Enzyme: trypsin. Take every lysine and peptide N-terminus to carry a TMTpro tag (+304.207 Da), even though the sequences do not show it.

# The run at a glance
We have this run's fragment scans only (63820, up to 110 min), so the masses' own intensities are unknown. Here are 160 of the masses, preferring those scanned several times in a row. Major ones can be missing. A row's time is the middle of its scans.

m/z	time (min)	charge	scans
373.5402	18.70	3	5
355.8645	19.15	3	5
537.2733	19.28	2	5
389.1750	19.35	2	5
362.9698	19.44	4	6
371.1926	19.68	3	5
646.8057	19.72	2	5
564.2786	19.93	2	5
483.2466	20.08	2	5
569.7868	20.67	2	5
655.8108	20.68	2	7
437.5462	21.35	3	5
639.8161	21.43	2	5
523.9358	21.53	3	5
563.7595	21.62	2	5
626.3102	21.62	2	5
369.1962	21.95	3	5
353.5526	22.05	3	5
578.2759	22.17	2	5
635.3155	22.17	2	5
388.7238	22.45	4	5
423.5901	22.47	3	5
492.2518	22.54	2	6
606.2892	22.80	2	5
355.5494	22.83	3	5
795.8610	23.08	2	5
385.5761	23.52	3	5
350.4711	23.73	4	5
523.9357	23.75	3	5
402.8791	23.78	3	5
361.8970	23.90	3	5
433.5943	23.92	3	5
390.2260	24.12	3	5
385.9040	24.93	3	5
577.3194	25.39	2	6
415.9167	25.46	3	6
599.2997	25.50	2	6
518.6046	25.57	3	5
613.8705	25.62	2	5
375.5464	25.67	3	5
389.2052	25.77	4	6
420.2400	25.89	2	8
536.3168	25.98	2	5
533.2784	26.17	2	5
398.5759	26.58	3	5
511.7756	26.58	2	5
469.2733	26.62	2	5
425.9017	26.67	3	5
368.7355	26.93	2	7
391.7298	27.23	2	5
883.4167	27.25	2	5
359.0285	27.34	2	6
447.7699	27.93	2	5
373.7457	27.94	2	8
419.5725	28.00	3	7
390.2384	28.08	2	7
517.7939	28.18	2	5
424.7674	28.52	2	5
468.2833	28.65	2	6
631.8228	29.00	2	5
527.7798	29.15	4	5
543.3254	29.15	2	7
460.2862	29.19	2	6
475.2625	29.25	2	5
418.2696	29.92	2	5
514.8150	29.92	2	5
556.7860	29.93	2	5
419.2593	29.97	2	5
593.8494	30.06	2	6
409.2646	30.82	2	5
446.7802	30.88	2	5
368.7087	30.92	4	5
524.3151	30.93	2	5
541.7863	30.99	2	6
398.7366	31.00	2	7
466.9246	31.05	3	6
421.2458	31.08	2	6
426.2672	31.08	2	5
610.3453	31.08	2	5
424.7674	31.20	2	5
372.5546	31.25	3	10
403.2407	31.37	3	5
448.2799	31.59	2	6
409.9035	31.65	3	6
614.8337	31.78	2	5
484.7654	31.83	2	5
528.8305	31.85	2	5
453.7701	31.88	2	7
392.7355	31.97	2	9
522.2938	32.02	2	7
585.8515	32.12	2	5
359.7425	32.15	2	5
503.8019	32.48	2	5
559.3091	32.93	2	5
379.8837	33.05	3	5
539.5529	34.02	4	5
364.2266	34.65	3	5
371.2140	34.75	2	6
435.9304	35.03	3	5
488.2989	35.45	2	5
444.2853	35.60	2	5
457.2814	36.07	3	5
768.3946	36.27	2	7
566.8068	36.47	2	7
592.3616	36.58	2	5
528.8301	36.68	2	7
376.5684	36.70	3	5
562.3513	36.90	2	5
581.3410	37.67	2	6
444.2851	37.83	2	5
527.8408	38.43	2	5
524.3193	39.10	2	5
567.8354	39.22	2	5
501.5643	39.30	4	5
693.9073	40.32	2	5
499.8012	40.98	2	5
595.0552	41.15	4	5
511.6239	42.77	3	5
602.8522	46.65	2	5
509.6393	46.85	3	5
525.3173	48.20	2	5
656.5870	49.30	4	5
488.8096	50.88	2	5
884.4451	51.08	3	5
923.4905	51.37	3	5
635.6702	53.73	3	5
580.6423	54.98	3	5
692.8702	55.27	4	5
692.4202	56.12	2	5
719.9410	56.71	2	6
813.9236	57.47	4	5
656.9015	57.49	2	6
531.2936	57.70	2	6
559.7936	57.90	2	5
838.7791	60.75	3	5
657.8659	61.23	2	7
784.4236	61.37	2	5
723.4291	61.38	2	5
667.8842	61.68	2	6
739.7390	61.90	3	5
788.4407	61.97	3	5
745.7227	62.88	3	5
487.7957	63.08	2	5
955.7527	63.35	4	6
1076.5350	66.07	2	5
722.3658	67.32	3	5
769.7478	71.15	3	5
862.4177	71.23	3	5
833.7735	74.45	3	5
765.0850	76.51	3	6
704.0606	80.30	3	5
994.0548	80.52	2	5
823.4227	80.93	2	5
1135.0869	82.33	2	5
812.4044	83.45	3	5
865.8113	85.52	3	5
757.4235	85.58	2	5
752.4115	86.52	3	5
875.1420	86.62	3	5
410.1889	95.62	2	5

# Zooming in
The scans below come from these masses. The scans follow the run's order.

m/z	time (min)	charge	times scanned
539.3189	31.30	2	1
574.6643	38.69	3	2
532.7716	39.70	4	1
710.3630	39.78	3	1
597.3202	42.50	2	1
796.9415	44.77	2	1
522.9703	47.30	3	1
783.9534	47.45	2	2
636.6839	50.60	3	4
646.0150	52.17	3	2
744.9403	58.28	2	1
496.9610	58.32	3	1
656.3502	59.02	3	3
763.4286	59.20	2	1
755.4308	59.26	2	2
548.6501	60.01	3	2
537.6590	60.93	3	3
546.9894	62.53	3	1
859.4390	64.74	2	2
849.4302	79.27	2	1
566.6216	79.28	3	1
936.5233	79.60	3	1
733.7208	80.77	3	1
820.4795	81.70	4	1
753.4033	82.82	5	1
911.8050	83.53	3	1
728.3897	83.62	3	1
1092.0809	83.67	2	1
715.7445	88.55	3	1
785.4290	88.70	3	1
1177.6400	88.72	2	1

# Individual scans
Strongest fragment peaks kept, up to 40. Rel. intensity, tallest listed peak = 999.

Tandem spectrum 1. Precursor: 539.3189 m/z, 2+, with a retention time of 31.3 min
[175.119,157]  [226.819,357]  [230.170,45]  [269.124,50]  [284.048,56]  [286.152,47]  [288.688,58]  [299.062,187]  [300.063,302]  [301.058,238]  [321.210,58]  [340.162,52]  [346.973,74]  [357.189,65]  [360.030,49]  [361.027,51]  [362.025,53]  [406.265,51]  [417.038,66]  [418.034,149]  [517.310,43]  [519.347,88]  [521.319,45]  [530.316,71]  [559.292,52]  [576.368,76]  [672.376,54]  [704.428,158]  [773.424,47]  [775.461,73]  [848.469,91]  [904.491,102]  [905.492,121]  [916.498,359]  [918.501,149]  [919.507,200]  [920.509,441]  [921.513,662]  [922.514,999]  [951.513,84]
Proposed sequence: TLGQAQR (fairly high)
Matched peaks: [(175.119, "y1"), (286.152, "y2-NH3"), (357.189, "y3-NH3"), (406.265, "b1"), (519.347, "b2"), (530.316, "prec-H2O++"), (559.292, "y5"), (576.368, "b3"), (672.376, "y6"), (704.428, "b4"), (775.461, "b5")]

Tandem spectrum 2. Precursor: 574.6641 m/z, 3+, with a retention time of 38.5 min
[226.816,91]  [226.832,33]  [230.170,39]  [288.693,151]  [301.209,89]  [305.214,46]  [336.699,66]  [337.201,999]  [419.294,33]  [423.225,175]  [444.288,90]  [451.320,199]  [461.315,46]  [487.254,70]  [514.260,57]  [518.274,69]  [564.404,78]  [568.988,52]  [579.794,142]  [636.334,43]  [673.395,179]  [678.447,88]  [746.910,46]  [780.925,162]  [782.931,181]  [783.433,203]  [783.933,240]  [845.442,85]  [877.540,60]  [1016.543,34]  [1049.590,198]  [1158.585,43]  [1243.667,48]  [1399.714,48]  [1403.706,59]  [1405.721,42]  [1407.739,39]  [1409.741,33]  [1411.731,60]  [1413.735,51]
Proposed sequence: RPN[Deamidated]GDQANLK (high)
Matched peaks: [(305.214, "whole tag"), (337.201, "b3++"), (423.225, "b5++"), (451.320, "y1"), (461.315, "b1"), (487.254, "b6++"), (514.260, "b7-NH3++"), (564.404, "y2"), (568.988, "prec-NH3+++"), (579.794, "b8++"), (636.334, "b9++"), (673.395, "b3"), (678.447, "y3"), (845.442, "b5"), (877.540, "y5"), (1049.590, "y7"), (1158.585, "b8"), (1243.667, "y9-H2O")]

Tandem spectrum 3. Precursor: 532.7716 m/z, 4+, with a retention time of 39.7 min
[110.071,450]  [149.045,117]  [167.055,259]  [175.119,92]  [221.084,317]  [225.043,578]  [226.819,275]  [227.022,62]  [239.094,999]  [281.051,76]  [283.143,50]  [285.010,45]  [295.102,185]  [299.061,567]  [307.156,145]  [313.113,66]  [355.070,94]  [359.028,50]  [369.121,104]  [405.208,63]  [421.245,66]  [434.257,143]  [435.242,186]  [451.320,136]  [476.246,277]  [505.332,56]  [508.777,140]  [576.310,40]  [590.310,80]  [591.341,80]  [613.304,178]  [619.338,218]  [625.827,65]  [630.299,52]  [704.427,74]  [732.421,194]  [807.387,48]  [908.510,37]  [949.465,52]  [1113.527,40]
Proposed sequence: EQGLHFYAAGHHATER (high)
Matched peaks: [(110.071, "imm. H"), (175.119, "y1"), (307.156, "y5++"), (405.208, "y3"), (434.257, "b1"), (435.242, "b5++"), (476.246, "y4"), (508.777, "b6++"), (590.310, "b7++"), (591.341, "a3"), (613.304, "y5"), (619.338, "b3"), (625.827, "b8++"), (630.299, "y11++"), (704.427, "a4"), (732.421, "b4"), (807.387, "y7"), (949.465, "y9")]

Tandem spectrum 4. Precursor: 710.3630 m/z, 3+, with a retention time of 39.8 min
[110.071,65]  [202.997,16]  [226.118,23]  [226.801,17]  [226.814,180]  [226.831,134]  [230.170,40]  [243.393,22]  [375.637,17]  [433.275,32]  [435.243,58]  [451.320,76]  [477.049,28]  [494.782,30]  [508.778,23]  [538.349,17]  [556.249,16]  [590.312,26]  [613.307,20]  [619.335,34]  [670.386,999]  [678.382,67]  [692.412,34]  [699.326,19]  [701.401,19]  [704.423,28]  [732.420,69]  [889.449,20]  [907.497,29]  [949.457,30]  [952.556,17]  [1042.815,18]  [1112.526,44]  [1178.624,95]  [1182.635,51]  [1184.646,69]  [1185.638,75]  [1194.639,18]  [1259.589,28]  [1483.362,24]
Proposed sequence: EQGLHFYAAGHHATER selected as M+1 (medium)
Matched peaks: [(110.071, "imm. H"), (435.243, "b5++"), (508.778, "b6++"), (590.312, "b7++"), (613.307, "y5"), (619.335, "b3"), (704.423, "a4"), (732.420, "b4"), (949.457, "y9"), (1112.526, "y10"), (1259.589, "y11")]

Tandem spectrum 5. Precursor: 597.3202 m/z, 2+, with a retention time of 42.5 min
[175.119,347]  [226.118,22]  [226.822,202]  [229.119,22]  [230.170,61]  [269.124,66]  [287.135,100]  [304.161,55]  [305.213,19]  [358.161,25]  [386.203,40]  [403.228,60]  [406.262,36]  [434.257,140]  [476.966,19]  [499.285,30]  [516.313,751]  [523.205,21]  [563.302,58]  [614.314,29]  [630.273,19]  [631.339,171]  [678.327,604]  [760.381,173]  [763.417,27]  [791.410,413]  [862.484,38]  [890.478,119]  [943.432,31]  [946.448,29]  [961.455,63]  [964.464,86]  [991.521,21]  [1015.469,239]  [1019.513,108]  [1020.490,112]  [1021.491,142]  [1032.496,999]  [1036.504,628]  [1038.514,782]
Proposed sequence: EEDLVER (high)
Matched peaks: [(175.119, "y1"), (229.119, "int DL"), (287.135, "y2-NH3"), (304.161, "y2"), (305.213, "whole tag"), (358.161, "int EDL"), (386.203, "y3-NH3"), (403.228, "y3"), (406.262, "a1"), (434.257, "b1"), (499.285, "y4-NH3"), (516.313, "y4"), (563.302, "b2"), (614.314, "y5-NH3"), (631.339, "y5"), (678.327, "b3"), (760.381, "y6"), (763.417, "a4"), (791.410, "b4"), (862.484, "a5"), (890.478, "b5"), (991.521, "a6"), (1019.513, "b6")]

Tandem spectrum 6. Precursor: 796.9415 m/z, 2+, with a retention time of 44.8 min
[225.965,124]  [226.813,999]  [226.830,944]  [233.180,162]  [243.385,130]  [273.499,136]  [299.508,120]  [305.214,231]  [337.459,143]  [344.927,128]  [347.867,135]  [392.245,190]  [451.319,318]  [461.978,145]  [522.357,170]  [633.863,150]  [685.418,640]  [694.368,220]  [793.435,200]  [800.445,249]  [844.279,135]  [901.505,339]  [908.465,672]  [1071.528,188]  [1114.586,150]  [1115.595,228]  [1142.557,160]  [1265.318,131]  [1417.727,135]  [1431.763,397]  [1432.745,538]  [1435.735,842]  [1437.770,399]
Proposed sequence: SGTGSVDYAK (high)
Matched peaks: [(305.214, "whole tag"), (392.245, "b1"), (451.319, "y1"), (522.357, "y2"), (685.418, "y3"), (694.368, "b5"), (793.435, "b6"), (800.445, "y4"), (908.465, "b7"), (1071.528, "b8"), (1142.557, "b9")]

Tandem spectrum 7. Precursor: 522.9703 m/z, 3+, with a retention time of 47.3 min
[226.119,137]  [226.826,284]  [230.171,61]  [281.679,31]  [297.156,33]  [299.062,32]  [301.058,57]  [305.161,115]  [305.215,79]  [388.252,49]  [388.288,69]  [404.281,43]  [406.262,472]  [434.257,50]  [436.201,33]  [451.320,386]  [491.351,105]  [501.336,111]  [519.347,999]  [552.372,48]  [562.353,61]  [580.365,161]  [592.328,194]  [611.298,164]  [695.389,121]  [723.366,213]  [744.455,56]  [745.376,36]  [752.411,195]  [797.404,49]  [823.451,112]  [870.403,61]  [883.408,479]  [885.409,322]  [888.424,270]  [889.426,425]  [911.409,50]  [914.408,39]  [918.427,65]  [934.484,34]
Proposed sequence: TIPQAGDEK (high)
Matched peaks: [(226.119, "int PQ"), (281.679, "y2-H2O++"), (297.156, "int PQA"), (305.215, "whole tag"), (406.262, "b1"), (451.320, "y1"), (491.351, "a2"), (501.336, "b2-H2O"), (519.347, "b2"), (562.353, "y2-H2O"), (580.365, "y2"), (695.389, "y3"), (744.455, "b4"), (752.411, "y4"), (823.451, "y5"), (934.484, "y6-NH3")]

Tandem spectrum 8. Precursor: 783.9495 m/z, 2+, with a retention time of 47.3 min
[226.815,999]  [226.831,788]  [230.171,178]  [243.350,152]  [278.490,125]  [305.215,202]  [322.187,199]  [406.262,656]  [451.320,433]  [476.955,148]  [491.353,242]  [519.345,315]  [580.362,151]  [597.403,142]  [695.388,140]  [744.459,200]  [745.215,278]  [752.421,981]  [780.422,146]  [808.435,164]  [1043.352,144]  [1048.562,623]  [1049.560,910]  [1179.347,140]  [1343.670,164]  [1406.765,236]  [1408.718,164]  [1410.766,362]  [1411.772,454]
Same neutral mass as scan 7, at another charge and at about the same time. Recurring here: that scan's b1, b2, b4, y1, y2 and y3.
Proposed sequence: TIPQAGDEK (high)
Matched peaks: [(305.215, "whole tag"), (406.262, "b1"), (451.320, "y1"), (491.353, "a2"), (519.345, "b2"), (580.362, "y2"), (695.388, "y3"), (744.459, "b4"), (1048.562, "y7")]

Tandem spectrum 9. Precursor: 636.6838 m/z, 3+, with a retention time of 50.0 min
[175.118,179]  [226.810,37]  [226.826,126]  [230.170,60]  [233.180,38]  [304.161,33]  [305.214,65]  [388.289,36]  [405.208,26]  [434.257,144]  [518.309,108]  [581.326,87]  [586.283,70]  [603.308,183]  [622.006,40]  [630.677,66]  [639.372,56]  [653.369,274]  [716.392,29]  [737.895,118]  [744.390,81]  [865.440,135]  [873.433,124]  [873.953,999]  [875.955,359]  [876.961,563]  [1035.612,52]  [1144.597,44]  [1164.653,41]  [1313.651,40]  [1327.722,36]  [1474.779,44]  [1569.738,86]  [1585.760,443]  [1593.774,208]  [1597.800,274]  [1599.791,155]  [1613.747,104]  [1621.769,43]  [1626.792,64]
Proposed sequence: EFYEKPTTER (high)
Matched peaks: [(175.118, "y1"), (304.161, "y2"), (305.214, "whole tag"), (405.208, "y3"), (434.257, "b1"), (518.309, "y6++"), (581.326, "b2"), (586.283, "y5-NH3"), (603.308, "y5"), (630.677, "prec-H2O+++"), (653.369, "b5++"), (716.392, "a3"), (737.895, "y9++"), (744.390, "b3"), (873.433, "b4"), (1035.612, "y6"), (1164.653, "y7"), (1327.722, "y8"), (1474.779, "y9")]

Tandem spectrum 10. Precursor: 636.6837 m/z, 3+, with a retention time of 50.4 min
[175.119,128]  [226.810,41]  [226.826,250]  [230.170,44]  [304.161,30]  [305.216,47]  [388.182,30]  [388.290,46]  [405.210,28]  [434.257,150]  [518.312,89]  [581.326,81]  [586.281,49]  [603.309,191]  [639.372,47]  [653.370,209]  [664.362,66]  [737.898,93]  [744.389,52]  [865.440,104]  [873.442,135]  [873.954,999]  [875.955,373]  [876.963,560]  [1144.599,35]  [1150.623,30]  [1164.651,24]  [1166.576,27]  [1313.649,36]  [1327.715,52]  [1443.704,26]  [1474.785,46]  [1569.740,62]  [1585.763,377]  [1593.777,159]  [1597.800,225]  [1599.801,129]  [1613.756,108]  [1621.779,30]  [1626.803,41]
Same precursor as scan 9 and at about the same time. The peaks in common include scan 9's y2, y3, y5, y6++, y7, y8, y9 and y9++.
Proposed sequence: EFYEKPTTER (high)
Matched peaks: [(175.119, "y1"), (304.161, "y2"), (305.216, "whole tag"), (388.182, "y3-NH3"), (405.210, "y3"), (434.257, "b1"), (518.312, "y6++"), (581.326, "b2"), (586.281, "y5-NH3"), (603.309, "y5"), (653.370, "b5++"), (664.362, "y8++"), (737.898, "y9++"), (744.389, "b3"), (1164.651, "y7"), (1327.715, "y8"), (1474.785, "y9")]

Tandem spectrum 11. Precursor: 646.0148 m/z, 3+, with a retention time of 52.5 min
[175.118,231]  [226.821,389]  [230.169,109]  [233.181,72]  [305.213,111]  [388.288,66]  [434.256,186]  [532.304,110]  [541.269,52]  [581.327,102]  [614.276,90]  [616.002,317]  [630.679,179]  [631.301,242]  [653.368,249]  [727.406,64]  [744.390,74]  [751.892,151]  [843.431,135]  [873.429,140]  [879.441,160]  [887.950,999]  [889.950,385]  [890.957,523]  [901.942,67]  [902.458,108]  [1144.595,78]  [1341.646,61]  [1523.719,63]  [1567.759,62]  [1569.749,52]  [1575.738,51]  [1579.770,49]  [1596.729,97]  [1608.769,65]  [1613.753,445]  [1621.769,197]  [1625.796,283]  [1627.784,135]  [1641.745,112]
Proposed sequence: EFYEKPT[Formyl]TER (low) or EFYEKPTT[Formyl]ER (low)
Matched peaks (first sequence): [(175.118, "y1"), (305.213, "whole tag"), (434.256, "b1"), (532.304, "y6++"), (581.327, "b2"), (614.276, "y5-NH3"), (631.301, "y5"), (653.368, "b5++"), (744.390, "b3"), (751.892, "y9++"), (873.429, "b4")]

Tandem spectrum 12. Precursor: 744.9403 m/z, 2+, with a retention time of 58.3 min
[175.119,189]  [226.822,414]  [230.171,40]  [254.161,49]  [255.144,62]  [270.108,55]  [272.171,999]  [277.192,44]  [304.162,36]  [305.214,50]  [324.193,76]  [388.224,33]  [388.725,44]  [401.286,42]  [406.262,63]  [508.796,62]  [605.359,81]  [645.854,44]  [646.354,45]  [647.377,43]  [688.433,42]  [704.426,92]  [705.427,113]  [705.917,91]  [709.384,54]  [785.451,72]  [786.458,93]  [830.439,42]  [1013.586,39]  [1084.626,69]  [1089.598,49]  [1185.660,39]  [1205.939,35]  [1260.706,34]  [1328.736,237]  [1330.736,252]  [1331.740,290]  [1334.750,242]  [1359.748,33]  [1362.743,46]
Proposed sequence: TAQVPSAELIR (fairly high)
Matched peaks: [(175.119, "y1"), (305.214, "whole tag"), (401.286, "y3"), (406.262, "b1"), (605.359, "b3"), (704.426, "b4"), (785.451, "y7")]

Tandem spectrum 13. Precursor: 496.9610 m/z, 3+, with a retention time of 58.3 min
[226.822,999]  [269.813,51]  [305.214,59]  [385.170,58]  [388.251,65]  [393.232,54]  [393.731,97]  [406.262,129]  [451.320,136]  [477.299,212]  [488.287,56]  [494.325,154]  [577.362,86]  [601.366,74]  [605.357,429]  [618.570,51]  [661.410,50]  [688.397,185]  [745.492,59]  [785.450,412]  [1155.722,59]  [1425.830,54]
Same neutral mass as scan 12, at another charge and at about the same time. The peaks in common include that scan's b1, b3 and y7.
Proposed sequence: TAQVPSAELIR (high)
Matched peaks: [(305.214, "whole tag"), (385.170, "int PSAE"), (393.232, "y7++"), (406.262, "b1"), (477.299, "b2"), (577.362, "a3"), (601.366, "y5"), (605.357, "b3"), (688.397, "y6"), (785.450, "y7")]

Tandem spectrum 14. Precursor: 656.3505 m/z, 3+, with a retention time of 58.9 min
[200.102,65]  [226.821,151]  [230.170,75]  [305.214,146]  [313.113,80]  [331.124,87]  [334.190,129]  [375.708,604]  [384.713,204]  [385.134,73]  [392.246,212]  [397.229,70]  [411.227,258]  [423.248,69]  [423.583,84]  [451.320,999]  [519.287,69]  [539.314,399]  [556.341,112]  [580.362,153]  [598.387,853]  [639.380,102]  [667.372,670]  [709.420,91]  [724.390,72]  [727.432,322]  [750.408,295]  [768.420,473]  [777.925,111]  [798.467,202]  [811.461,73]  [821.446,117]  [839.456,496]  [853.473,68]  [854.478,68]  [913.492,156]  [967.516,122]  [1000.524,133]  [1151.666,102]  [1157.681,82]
Proposed sequence: SFQTAQSDAEFK (high)
Matched peaks: [(200.102, "int AQ"), (305.214, "whole tag"), (313.113, "int QSD-H2O"), (331.124, "int QSD"), (392.246, "b1"), (451.320, "y1"), (539.314, "b2"), (598.387, "y2"), (639.380, "a3"), (667.372, "b3"), (709.420, "y3-H2O"), (727.432, "y3"), (750.408, "b4-H2O"), (768.420, "b4"), (798.467, "y4"), (811.461, "a5"), (821.446, "b5-H2O"), (839.456, "b5"), (913.492, "y5"), (967.516, "b6"), (1000.524, "y6")]

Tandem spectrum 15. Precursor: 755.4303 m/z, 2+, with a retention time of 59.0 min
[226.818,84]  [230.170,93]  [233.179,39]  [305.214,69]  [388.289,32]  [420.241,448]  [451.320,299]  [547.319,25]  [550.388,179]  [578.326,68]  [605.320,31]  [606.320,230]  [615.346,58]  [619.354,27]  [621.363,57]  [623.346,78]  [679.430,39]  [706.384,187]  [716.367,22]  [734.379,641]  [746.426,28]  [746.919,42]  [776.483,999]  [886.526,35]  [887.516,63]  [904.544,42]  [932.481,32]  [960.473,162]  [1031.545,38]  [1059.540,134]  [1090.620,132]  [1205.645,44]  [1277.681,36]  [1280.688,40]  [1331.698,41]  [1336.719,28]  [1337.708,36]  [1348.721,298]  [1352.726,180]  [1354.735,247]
Proposed sequence: DWQPEVK (high)
Matched peaks: [(305.214, "whole tag"), (420.241, "b1"), (451.320, "y1"), (550.388, "y2"), (578.326, "a2"), (606.320, "b2"), (679.430, "y3"), (706.384, "a3"), (716.367, "b3-H2O"), (734.379, "b3"), (746.426, "prec-H2O++"), (746.919, "prec-NH3++"), (776.483, "y4"), (886.526, "y5-H2O"), (887.516, "y5-NH3"), (904.544, "y5"), (932.481, "a5"), (960.473, "b5"), (1031.545, "a6"), (1059.540, "b6"), (1090.620, "y6")]

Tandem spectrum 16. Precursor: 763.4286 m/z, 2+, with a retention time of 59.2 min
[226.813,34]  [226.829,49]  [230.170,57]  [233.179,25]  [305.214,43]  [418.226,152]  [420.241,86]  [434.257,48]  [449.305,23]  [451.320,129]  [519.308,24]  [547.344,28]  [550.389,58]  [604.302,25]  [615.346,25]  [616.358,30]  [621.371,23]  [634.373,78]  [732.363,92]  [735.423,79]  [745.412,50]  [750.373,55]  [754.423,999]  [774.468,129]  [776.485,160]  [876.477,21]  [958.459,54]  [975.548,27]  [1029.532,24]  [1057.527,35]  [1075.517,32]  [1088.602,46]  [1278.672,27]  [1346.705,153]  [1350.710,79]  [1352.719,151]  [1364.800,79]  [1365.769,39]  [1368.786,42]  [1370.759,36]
Proposed sequence: DW[Oxidation]QPEVK (low)
Matched peaks: [(305.214, "whole tag"), (420.241, "b1"), (451.320, "y1"), (550.389, "y2"), (604.302, "b2-H2O"), (732.363, "b3-H2O"), (750.373, "b3"), (754.423, "prec-H2O++"), (776.485, "y4"), (958.459, "b5-H2O"), (1057.527, "b6-H2O"), (1088.602, "y6-H2O")]

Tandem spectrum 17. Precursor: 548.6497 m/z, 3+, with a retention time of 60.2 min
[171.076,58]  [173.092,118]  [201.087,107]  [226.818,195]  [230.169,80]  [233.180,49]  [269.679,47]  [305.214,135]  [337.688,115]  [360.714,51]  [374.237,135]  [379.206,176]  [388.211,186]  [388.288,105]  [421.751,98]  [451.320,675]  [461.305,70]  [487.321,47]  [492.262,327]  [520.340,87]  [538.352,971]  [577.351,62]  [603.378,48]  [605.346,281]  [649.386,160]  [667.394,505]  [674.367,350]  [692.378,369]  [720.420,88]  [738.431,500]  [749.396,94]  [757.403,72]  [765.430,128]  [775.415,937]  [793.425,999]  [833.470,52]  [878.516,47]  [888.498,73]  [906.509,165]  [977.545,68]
Proposed sequence: no peptide assigned

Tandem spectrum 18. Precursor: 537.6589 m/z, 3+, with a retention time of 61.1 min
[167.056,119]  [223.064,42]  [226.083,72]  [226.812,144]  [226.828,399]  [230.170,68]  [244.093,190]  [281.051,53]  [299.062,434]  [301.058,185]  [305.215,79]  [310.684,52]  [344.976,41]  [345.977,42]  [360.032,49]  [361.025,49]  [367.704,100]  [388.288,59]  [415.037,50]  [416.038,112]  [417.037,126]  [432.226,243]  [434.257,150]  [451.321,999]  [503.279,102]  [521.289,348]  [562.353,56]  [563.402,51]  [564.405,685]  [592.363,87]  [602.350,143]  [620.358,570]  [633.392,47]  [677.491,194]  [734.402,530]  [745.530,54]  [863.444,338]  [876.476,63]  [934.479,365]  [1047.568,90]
Proposed sequence: ESVNEALIK (high)
Matched peaks: [(226.083, "int NE-H2O"), (244.093, "int NE"), (305.215, "whole tag"), (434.257, "b1"), (451.321, "y1"), (503.279, "b2-H2O"), (521.289, "b2"), (564.405, "y2"), (592.363, "a3"), (602.350, "b3-H2O"), (620.358, "b3"), (677.491, "y3"), (734.402, "b4"), (863.444, "b5"), (934.479, "b6"), (1047.568, "b7")]

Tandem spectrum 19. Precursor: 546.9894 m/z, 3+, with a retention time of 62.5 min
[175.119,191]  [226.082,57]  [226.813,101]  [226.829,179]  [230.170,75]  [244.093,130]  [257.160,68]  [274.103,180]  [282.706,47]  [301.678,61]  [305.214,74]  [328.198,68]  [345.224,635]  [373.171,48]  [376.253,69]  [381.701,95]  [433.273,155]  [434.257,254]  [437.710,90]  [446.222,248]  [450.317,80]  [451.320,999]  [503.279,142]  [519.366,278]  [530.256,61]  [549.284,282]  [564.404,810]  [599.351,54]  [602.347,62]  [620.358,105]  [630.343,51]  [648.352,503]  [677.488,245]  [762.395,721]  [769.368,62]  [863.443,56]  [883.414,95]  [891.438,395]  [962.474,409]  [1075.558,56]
Against scan 18, the neutral mass is about 27.99 Da heavier. Shared peaks include that scan's b1, y1, y2 and y3. Moved by the same mass: that scan's b2 to 549.284, b3 to 648.352, b4 to 762.395, b5 to 891.438, b6 to 962.474.
Proposed sequence: ES[Formyl]VNEALIK (fairly high)
Matched peaks: [(226.082, "int NE-H2O"), (244.093, "int NE"), (282.706, "y2++"), (305.214, "whole tag"), (434.257, "b1"), (451.320, "y1"), (549.284, "b2"), (564.404, "y2"), (620.358, "a3"), (630.343, "b3-H2O"), (648.352, "b3"), (677.488, "y3"), (762.395, "b4"), (863.443, "a5"), (891.438, "b5"), (962.474, "b6"), (1075.558, "b7")]

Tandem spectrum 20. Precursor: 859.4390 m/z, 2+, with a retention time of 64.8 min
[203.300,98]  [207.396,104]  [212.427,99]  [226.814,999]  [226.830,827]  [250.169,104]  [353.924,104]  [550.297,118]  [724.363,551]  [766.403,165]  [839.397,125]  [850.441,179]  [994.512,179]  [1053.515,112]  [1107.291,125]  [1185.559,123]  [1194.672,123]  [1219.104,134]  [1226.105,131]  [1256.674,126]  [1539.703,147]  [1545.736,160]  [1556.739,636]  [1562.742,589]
Proposed sequence: MQTTLDSSFVER (fairly high)
Matched peaks: [(550.297, "y4"), (724.363, "y6"), (766.403, "b4"), (839.397, "y7"), (850.441, "prec-H2O++"), (994.512, "b6"), (1053.515, "y9")]

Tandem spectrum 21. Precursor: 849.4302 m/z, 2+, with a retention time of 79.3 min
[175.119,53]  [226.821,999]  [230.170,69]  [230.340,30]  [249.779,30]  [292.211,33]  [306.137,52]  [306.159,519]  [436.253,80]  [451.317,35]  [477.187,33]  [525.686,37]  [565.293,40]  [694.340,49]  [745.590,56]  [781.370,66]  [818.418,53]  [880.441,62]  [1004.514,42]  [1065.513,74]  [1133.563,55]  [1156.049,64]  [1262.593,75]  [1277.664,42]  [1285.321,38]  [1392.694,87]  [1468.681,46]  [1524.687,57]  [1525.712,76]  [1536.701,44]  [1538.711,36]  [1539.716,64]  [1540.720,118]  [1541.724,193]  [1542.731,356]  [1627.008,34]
Proposed sequence: MEQ[Deamidated]SVANLVDMR (high)
Matched peaks: [(175.119, "y1"), (306.159, "y2"), (436.253, "b1"), (565.293, "b2"), (694.340, "b3"), (781.370, "b4"), (818.418, "y7"), (880.441, "b5"), (1004.514, "y9"), (1065.513, "b7"), (1133.563, "y10"), (1262.593, "y11"), (1277.664, "b9"), (1392.694, "b10")]

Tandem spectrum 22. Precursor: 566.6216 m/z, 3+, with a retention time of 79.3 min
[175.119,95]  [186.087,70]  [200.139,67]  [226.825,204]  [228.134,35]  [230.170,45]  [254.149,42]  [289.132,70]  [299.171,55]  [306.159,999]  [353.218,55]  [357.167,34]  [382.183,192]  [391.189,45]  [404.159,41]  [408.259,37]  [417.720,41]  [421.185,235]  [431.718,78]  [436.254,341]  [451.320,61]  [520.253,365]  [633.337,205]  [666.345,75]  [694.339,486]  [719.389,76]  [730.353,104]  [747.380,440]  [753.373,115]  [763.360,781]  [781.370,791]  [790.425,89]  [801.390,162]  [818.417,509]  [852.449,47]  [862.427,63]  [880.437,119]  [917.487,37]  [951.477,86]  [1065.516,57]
The same neutral mass as scan 21, in a different charge state and at about the same time. Recurring here: that scan's b1, b3, b4, b5, b7, y1, y2 and y7.
Proposed sequence: MEQ[Deamidated]SVANLVDMR (high)
Matched peaks: [(175.119, "y1"), (186.087, "int AN"), (200.139, "int NL-CO"), (228.134, "int NL"), (289.132, "y2-NH3"), (299.171, "int ANL"), (306.159, "y2"), (404.159, "y3-NH3"), (408.259, "a1"), (421.185, "y3"), (436.254, "b1"), (520.253, "y4"), (633.337, "y5"), (666.345, "a3"), (694.339, "b3"), (730.353, "y6-NH3"), (747.380, "y6"), (753.373, "a4"), (763.360, "b4-H2O"), (781.370, "b4"), (801.390, "y7-NH3"), (818.417, "y7"), (852.449, "a5"), (862.427, "b5-H2O"), (880.437, "b5"), (917.487, "y8"), (951.477, "b6"), (1065.516, "b7")]

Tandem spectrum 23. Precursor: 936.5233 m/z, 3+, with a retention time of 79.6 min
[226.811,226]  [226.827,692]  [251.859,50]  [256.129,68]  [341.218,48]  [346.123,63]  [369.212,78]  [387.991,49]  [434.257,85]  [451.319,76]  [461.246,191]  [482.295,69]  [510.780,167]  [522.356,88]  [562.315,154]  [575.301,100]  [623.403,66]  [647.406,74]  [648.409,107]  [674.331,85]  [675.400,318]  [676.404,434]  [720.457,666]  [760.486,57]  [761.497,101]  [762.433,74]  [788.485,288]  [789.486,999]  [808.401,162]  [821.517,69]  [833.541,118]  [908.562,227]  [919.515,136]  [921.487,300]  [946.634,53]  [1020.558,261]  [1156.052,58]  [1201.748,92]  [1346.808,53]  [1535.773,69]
Proposed sequence: TSGEELVETDAVAPSAILPTAK (high)
Matched peaks: [(256.129, "int APS"), (346.123, "int ETD"), (369.212, "int PSAI"), (451.319, "y1"), (482.295, "int PSAIL"), (522.356, "y2"), (623.403, "y3"), (720.457, "y4"), (808.401, "b5"), (833.541, "y5"), (921.487, "b6"), (946.634, "y6"), (1020.558, "b7"), (1201.748, "y9"), (1535.773, "b12")]

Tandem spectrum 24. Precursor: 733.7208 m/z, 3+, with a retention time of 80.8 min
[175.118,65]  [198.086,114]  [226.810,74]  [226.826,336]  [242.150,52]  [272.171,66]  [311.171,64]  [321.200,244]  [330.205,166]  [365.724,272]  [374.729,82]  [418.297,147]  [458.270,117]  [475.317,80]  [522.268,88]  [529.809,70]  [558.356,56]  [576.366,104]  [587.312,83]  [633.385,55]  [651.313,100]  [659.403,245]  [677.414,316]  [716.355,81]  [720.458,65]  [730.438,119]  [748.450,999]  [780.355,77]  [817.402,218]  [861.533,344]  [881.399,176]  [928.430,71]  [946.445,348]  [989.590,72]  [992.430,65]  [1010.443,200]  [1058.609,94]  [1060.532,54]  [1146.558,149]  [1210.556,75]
Proposed sequence: IGTTAIQSIETEESM[Oxidation]IR (high)
Matched peaks: [(175.118, "y1"), (242.150, "int IQ"), (418.297, "b1"), (458.270, "y4-CH4SO"), (475.317, "b2"), (522.268, "y4"), (558.356, "b3-H2O"), (576.366, "b3"), (587.312, "y5-CH4SO"), (651.313, "y5"), (659.403, "b4-H2O"), (677.414, "b4"), (716.355, "y6-CH4SO"), (720.458, "a5"), (730.438, "b5-H2O"), (748.450, "b5"), (780.355, "y6"), (817.402, "y7-CH4SO"), (861.533, "b6"), (881.399, "y7"), (946.445, "y8-CH4SO"), (989.590, "b7"), (992.430, "y8-H2O"), (1010.443, "y8"), (1058.609, "b8-H2O"), (1146.558, "y10-CH4SO"), (1210.556, "y10")]

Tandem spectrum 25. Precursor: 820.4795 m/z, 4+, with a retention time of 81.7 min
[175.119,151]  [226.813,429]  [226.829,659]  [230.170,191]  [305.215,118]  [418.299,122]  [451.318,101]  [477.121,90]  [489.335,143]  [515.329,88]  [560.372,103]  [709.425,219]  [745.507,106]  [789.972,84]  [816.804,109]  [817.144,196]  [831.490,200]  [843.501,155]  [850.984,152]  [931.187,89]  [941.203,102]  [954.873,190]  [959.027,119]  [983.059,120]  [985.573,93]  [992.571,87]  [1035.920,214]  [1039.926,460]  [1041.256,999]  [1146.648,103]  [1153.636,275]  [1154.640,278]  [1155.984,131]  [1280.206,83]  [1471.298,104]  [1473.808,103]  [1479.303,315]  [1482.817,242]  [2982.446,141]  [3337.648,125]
Proposed sequence: LAAVGDKVTDKDYFGTGLGIAVR (high)
Matched peaks: [(175.119, "y1"), (305.215, "whole tag"), (418.299, "b1"), (489.335, "b2"), (515.329, "y5"), (560.372, "b3"), (709.425, "b12+++"), (789.972, "b10++"), (816.804, "y17+++"), (817.144, "y17+++ isotope"), (831.490, "b6"), (843.501, "y9"), (850.984, "y13++"), (941.203, "b19+++"), (959.027, "y15++"), (1153.636, "y11"), (1154.640, "y11 isotope")]

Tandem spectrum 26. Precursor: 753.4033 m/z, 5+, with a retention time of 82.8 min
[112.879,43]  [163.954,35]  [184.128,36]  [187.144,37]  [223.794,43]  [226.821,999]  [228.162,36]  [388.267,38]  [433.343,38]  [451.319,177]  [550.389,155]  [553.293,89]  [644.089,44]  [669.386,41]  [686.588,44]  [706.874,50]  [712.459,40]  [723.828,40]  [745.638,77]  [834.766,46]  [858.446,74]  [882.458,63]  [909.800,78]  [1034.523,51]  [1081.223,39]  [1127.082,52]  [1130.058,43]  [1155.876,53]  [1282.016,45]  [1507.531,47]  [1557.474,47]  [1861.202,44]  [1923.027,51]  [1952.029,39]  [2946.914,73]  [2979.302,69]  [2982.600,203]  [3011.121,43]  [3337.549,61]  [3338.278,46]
Proposed sequence: unidentified

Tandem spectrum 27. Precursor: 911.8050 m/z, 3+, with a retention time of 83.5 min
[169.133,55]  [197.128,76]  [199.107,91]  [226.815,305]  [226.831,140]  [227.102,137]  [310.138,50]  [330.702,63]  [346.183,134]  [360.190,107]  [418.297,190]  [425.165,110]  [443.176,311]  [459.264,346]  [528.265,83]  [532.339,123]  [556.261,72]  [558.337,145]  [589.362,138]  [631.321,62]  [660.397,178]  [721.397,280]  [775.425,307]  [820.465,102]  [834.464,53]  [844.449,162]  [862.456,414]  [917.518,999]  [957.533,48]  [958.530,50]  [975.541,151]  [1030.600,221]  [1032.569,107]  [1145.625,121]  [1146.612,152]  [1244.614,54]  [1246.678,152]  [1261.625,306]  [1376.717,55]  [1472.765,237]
Proposed sequence: INGADSLGNDPETDLPVYVLNGR (high)
Matched peaks: [(169.133, "int PV-CO"), (197.128, "int PV"), (199.107, "int PE-CO"), (227.102, "int PE"), (346.183, "y3"), (360.190, "int PVY"), (418.297, "b1"), (443.176, "int DPET"), (459.264, "y4"), (532.339, "b2"), (556.261, "int PETDL"), (558.337, "y5"), (589.362, "b3"), (660.397, "b4"), (721.397, "y6"), (775.425, "b5"), (820.465, "y7"), (834.464, "a6"), (844.449, "b6-H2O"), (862.456, "b6"), (917.518, "y8"), (957.533, "b7-H2O"), (958.530, "b7-H2O isotope"), (975.541, "b7"), (1030.600, "y9"), (1032.569, "b8"), (1145.625, "y10"), (1146.612, "b9"), (1244.614, "b10-NH3"), (1246.678, "y11"), (1261.625, "b10"), (1472.765, "y13")]

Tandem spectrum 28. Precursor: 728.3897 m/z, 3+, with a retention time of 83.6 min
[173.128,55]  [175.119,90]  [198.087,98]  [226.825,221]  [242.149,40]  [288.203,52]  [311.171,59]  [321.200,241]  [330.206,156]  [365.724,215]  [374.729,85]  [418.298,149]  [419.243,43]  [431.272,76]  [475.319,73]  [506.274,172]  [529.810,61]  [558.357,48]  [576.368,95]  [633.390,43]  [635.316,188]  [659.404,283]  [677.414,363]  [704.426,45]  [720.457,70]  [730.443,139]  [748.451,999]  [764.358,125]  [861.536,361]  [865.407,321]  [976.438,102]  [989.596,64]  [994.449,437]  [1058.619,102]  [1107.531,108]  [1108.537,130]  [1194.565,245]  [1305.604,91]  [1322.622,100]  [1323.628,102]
Compared with scan 24, this peptide measures about 15.99 Da lighter. Recurring here: that scan's b1, b2, b3, b4, b5, b6, b7 and y1. Shifted by that mass: that scan's y4 to 506.274, y5 to 635.316, y6 to 764.358, y7 to 865.407, y8 to 994.449.
Proposed sequence: IGTTAIQSIETEESMIR (high)
Matched peaks: [(175.119, "y1"), (242.149, "int IQ"), (288.203, "y2"), (418.298, "b1"), (419.243, "y3"), (475.319, "b2"), (506.274, "y4"), (558.357, "b3-H2O"), (576.368, "b3"), (635.316, "y5"), (659.404, "b4-H2O"), (677.414, "b4"), (720.457, "a5"), (730.443, "b5-H2O"), (748.451, "b5"), (764.358, "y6"), (861.536, "b6"), (865.407, "y7"), (976.438, "y8-H2O"), (989.596, "b7"), (994.449, "y8"), (1058.619, "b8-H2O"), (1107.531, "y9"), (1108.537, "y9 isotope"), (1194.565, "y10"), (1305.604, "y11-NH3"), (1322.622, "y11"), (1323.628, "y11 isotope")]

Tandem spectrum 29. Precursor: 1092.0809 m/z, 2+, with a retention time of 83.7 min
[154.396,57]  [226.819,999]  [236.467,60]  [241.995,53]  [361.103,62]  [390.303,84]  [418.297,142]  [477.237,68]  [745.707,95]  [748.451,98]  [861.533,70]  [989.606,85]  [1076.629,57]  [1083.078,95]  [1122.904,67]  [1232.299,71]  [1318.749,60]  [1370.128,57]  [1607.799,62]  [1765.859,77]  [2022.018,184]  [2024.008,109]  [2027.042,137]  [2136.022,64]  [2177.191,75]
Same neutral mass as scan 28, at another charge and at about the same time. Shared peaks include that scan's b1, b5 and b6.
Proposed sequence: IGTTAIQSIETEESMIR (fairly high)
Matched peaks: [(390.303, "a1"), (418.297, "b1"), (748.451, "b5"), (861.533, "b6"), (1076.629, "b8"), (1083.078, "prec-H2O++"), (1318.749, "b10"), (1607.799, "y14"), (1765.859, "y16")]

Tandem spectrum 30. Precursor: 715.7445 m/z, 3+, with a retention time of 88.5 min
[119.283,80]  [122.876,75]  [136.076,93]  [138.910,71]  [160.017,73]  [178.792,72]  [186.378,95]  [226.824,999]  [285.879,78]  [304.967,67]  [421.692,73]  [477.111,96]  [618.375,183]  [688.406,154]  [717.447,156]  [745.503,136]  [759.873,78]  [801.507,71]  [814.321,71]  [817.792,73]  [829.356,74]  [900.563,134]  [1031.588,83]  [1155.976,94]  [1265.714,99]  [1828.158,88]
Proposed sequence: DVVVYPHMVIPLFVGR (fairly high)
Matched peaks: [(136.076, "imm. Y"), (618.375, "b3"), (688.406, "y6"), (717.447, "b4"), (801.507, "y7"), (900.563, "y8"), (1031.588, "y9"), (1265.714, "y11")]

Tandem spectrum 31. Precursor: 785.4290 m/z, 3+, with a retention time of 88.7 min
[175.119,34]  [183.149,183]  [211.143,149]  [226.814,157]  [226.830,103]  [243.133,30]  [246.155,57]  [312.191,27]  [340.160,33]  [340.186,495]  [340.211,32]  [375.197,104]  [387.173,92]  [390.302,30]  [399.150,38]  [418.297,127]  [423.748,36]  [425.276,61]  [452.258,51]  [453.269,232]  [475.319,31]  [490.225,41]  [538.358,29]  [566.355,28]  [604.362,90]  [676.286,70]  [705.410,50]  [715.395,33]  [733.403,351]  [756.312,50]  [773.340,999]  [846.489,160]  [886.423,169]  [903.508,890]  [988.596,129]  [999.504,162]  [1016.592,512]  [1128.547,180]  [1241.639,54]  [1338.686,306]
Proposed sequence: IGEELGIPIEIIPGEDEAR (high)
Matched peaks: [(175.119, "y1"), (183.149, "int IP-CO"), (211.143, "int IP"), (243.133, "int EL"), (246.155, "y2"), (340.186, "int PIE"), (375.197, "y3"), (387.173, "y7++"), (390.302, "a1"), (399.150, "int PGED"), (418.297, "b1"), (453.269, "int IPIE"), (475.319, "b2"), (490.225, "y4"), (566.355, "int PIEII"), (604.362, "b3"), (676.286, "y6"), (705.410, "a4"), (715.395, "b4-H2O"), (733.403, "b4"), (756.312, "y7-NH3"), (773.340, "y7"), (846.489, "b5"), (886.423, "y8"), (903.508, "b6"), (988.596, "a7"), (999.504, "y9"), (1016.592, "b7"), (1128.547, "y10"), (1241.639, "y11"), (1338.686, "y12")]

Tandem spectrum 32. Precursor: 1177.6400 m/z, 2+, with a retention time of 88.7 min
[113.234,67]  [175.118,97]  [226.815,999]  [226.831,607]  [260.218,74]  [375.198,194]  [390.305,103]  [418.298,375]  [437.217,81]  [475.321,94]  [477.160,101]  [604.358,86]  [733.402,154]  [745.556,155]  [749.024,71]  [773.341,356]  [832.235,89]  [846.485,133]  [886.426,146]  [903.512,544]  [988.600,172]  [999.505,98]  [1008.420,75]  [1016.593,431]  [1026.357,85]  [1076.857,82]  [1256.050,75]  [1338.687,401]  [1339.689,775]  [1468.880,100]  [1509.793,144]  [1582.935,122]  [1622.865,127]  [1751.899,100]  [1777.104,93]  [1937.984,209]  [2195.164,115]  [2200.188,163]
Same neutral mass as scan 31, at another charge and at about the same time. Recurring here: that scan's b6, b7, y1, y3, y7, y8, y9 and y12.
Proposed sequence: IGEELGIPIEIIPGEDEAR (high)
Matched peaks: [(175.118, "y1"), (375.198, "y3"), (390.305, "a1"), (418.298, "b1"), (475.321, "b2"), (604.358, "b3"), (733.402, "b4"), (773.341, "y7"), (846.485, "b5"), (886.426, "y8"), (903.512, "b6"), (988.600, "a7"), (999.505, "y9"), (1016.593, "b7"), (1338.687, "y12"), (1468.880, "b11")]

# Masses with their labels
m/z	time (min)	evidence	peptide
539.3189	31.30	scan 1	TLGQAQR
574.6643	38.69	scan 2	RPN[Deamidated]GDQANLK
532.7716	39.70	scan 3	EQGLHFYAAGHHATER
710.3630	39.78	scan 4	EQGLHFYAAGHHATER selected as M+1 (uncertain)
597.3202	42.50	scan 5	EEDLVER
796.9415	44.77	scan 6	SGTGSVDYAK
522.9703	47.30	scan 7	TIPQAGDEK
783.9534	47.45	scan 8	TIPQAGDEK
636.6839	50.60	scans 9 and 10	EFYEKPTTER
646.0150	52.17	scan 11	EFYEKPT[Formyl]TER (site uncertain)
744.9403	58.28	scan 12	TAQVPSAELIR
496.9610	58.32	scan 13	TAQVPSAELIR
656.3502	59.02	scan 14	SFQTAQSDAEFK
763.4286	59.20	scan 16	DW[Oxidation]QPEVK (only a guess)
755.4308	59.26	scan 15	DWQPEVK
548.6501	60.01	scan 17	unknown
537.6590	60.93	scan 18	ESVNEALIK
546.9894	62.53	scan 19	ES[Formyl]VNEALIK
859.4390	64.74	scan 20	MQTTLDSSFVER
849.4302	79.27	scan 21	MEQ[Deamidated]SVANLVDMR
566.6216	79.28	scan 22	MEQ[Deamidated]SVANLVDMR
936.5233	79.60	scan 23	TSGEELVETDAVAPSAILPTAK
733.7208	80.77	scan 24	IGTTAIQSIETEESM[Oxidation]IR
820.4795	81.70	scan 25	LAAVGDKVTDKDYFGTGLGIAVR
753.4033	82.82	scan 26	unknown
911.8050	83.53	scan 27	INGADSLGNDPETDLPVYVLNGR
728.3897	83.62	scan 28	IGTTAIQSIETEESMIR
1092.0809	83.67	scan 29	IGTTAIQSIETEESMIR
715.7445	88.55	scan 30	DVVVYPHMVIPLFVGR
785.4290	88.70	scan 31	IGEELGIPIEIIPGEDEAR
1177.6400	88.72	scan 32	IGEELGIPIEIIPGEDEAR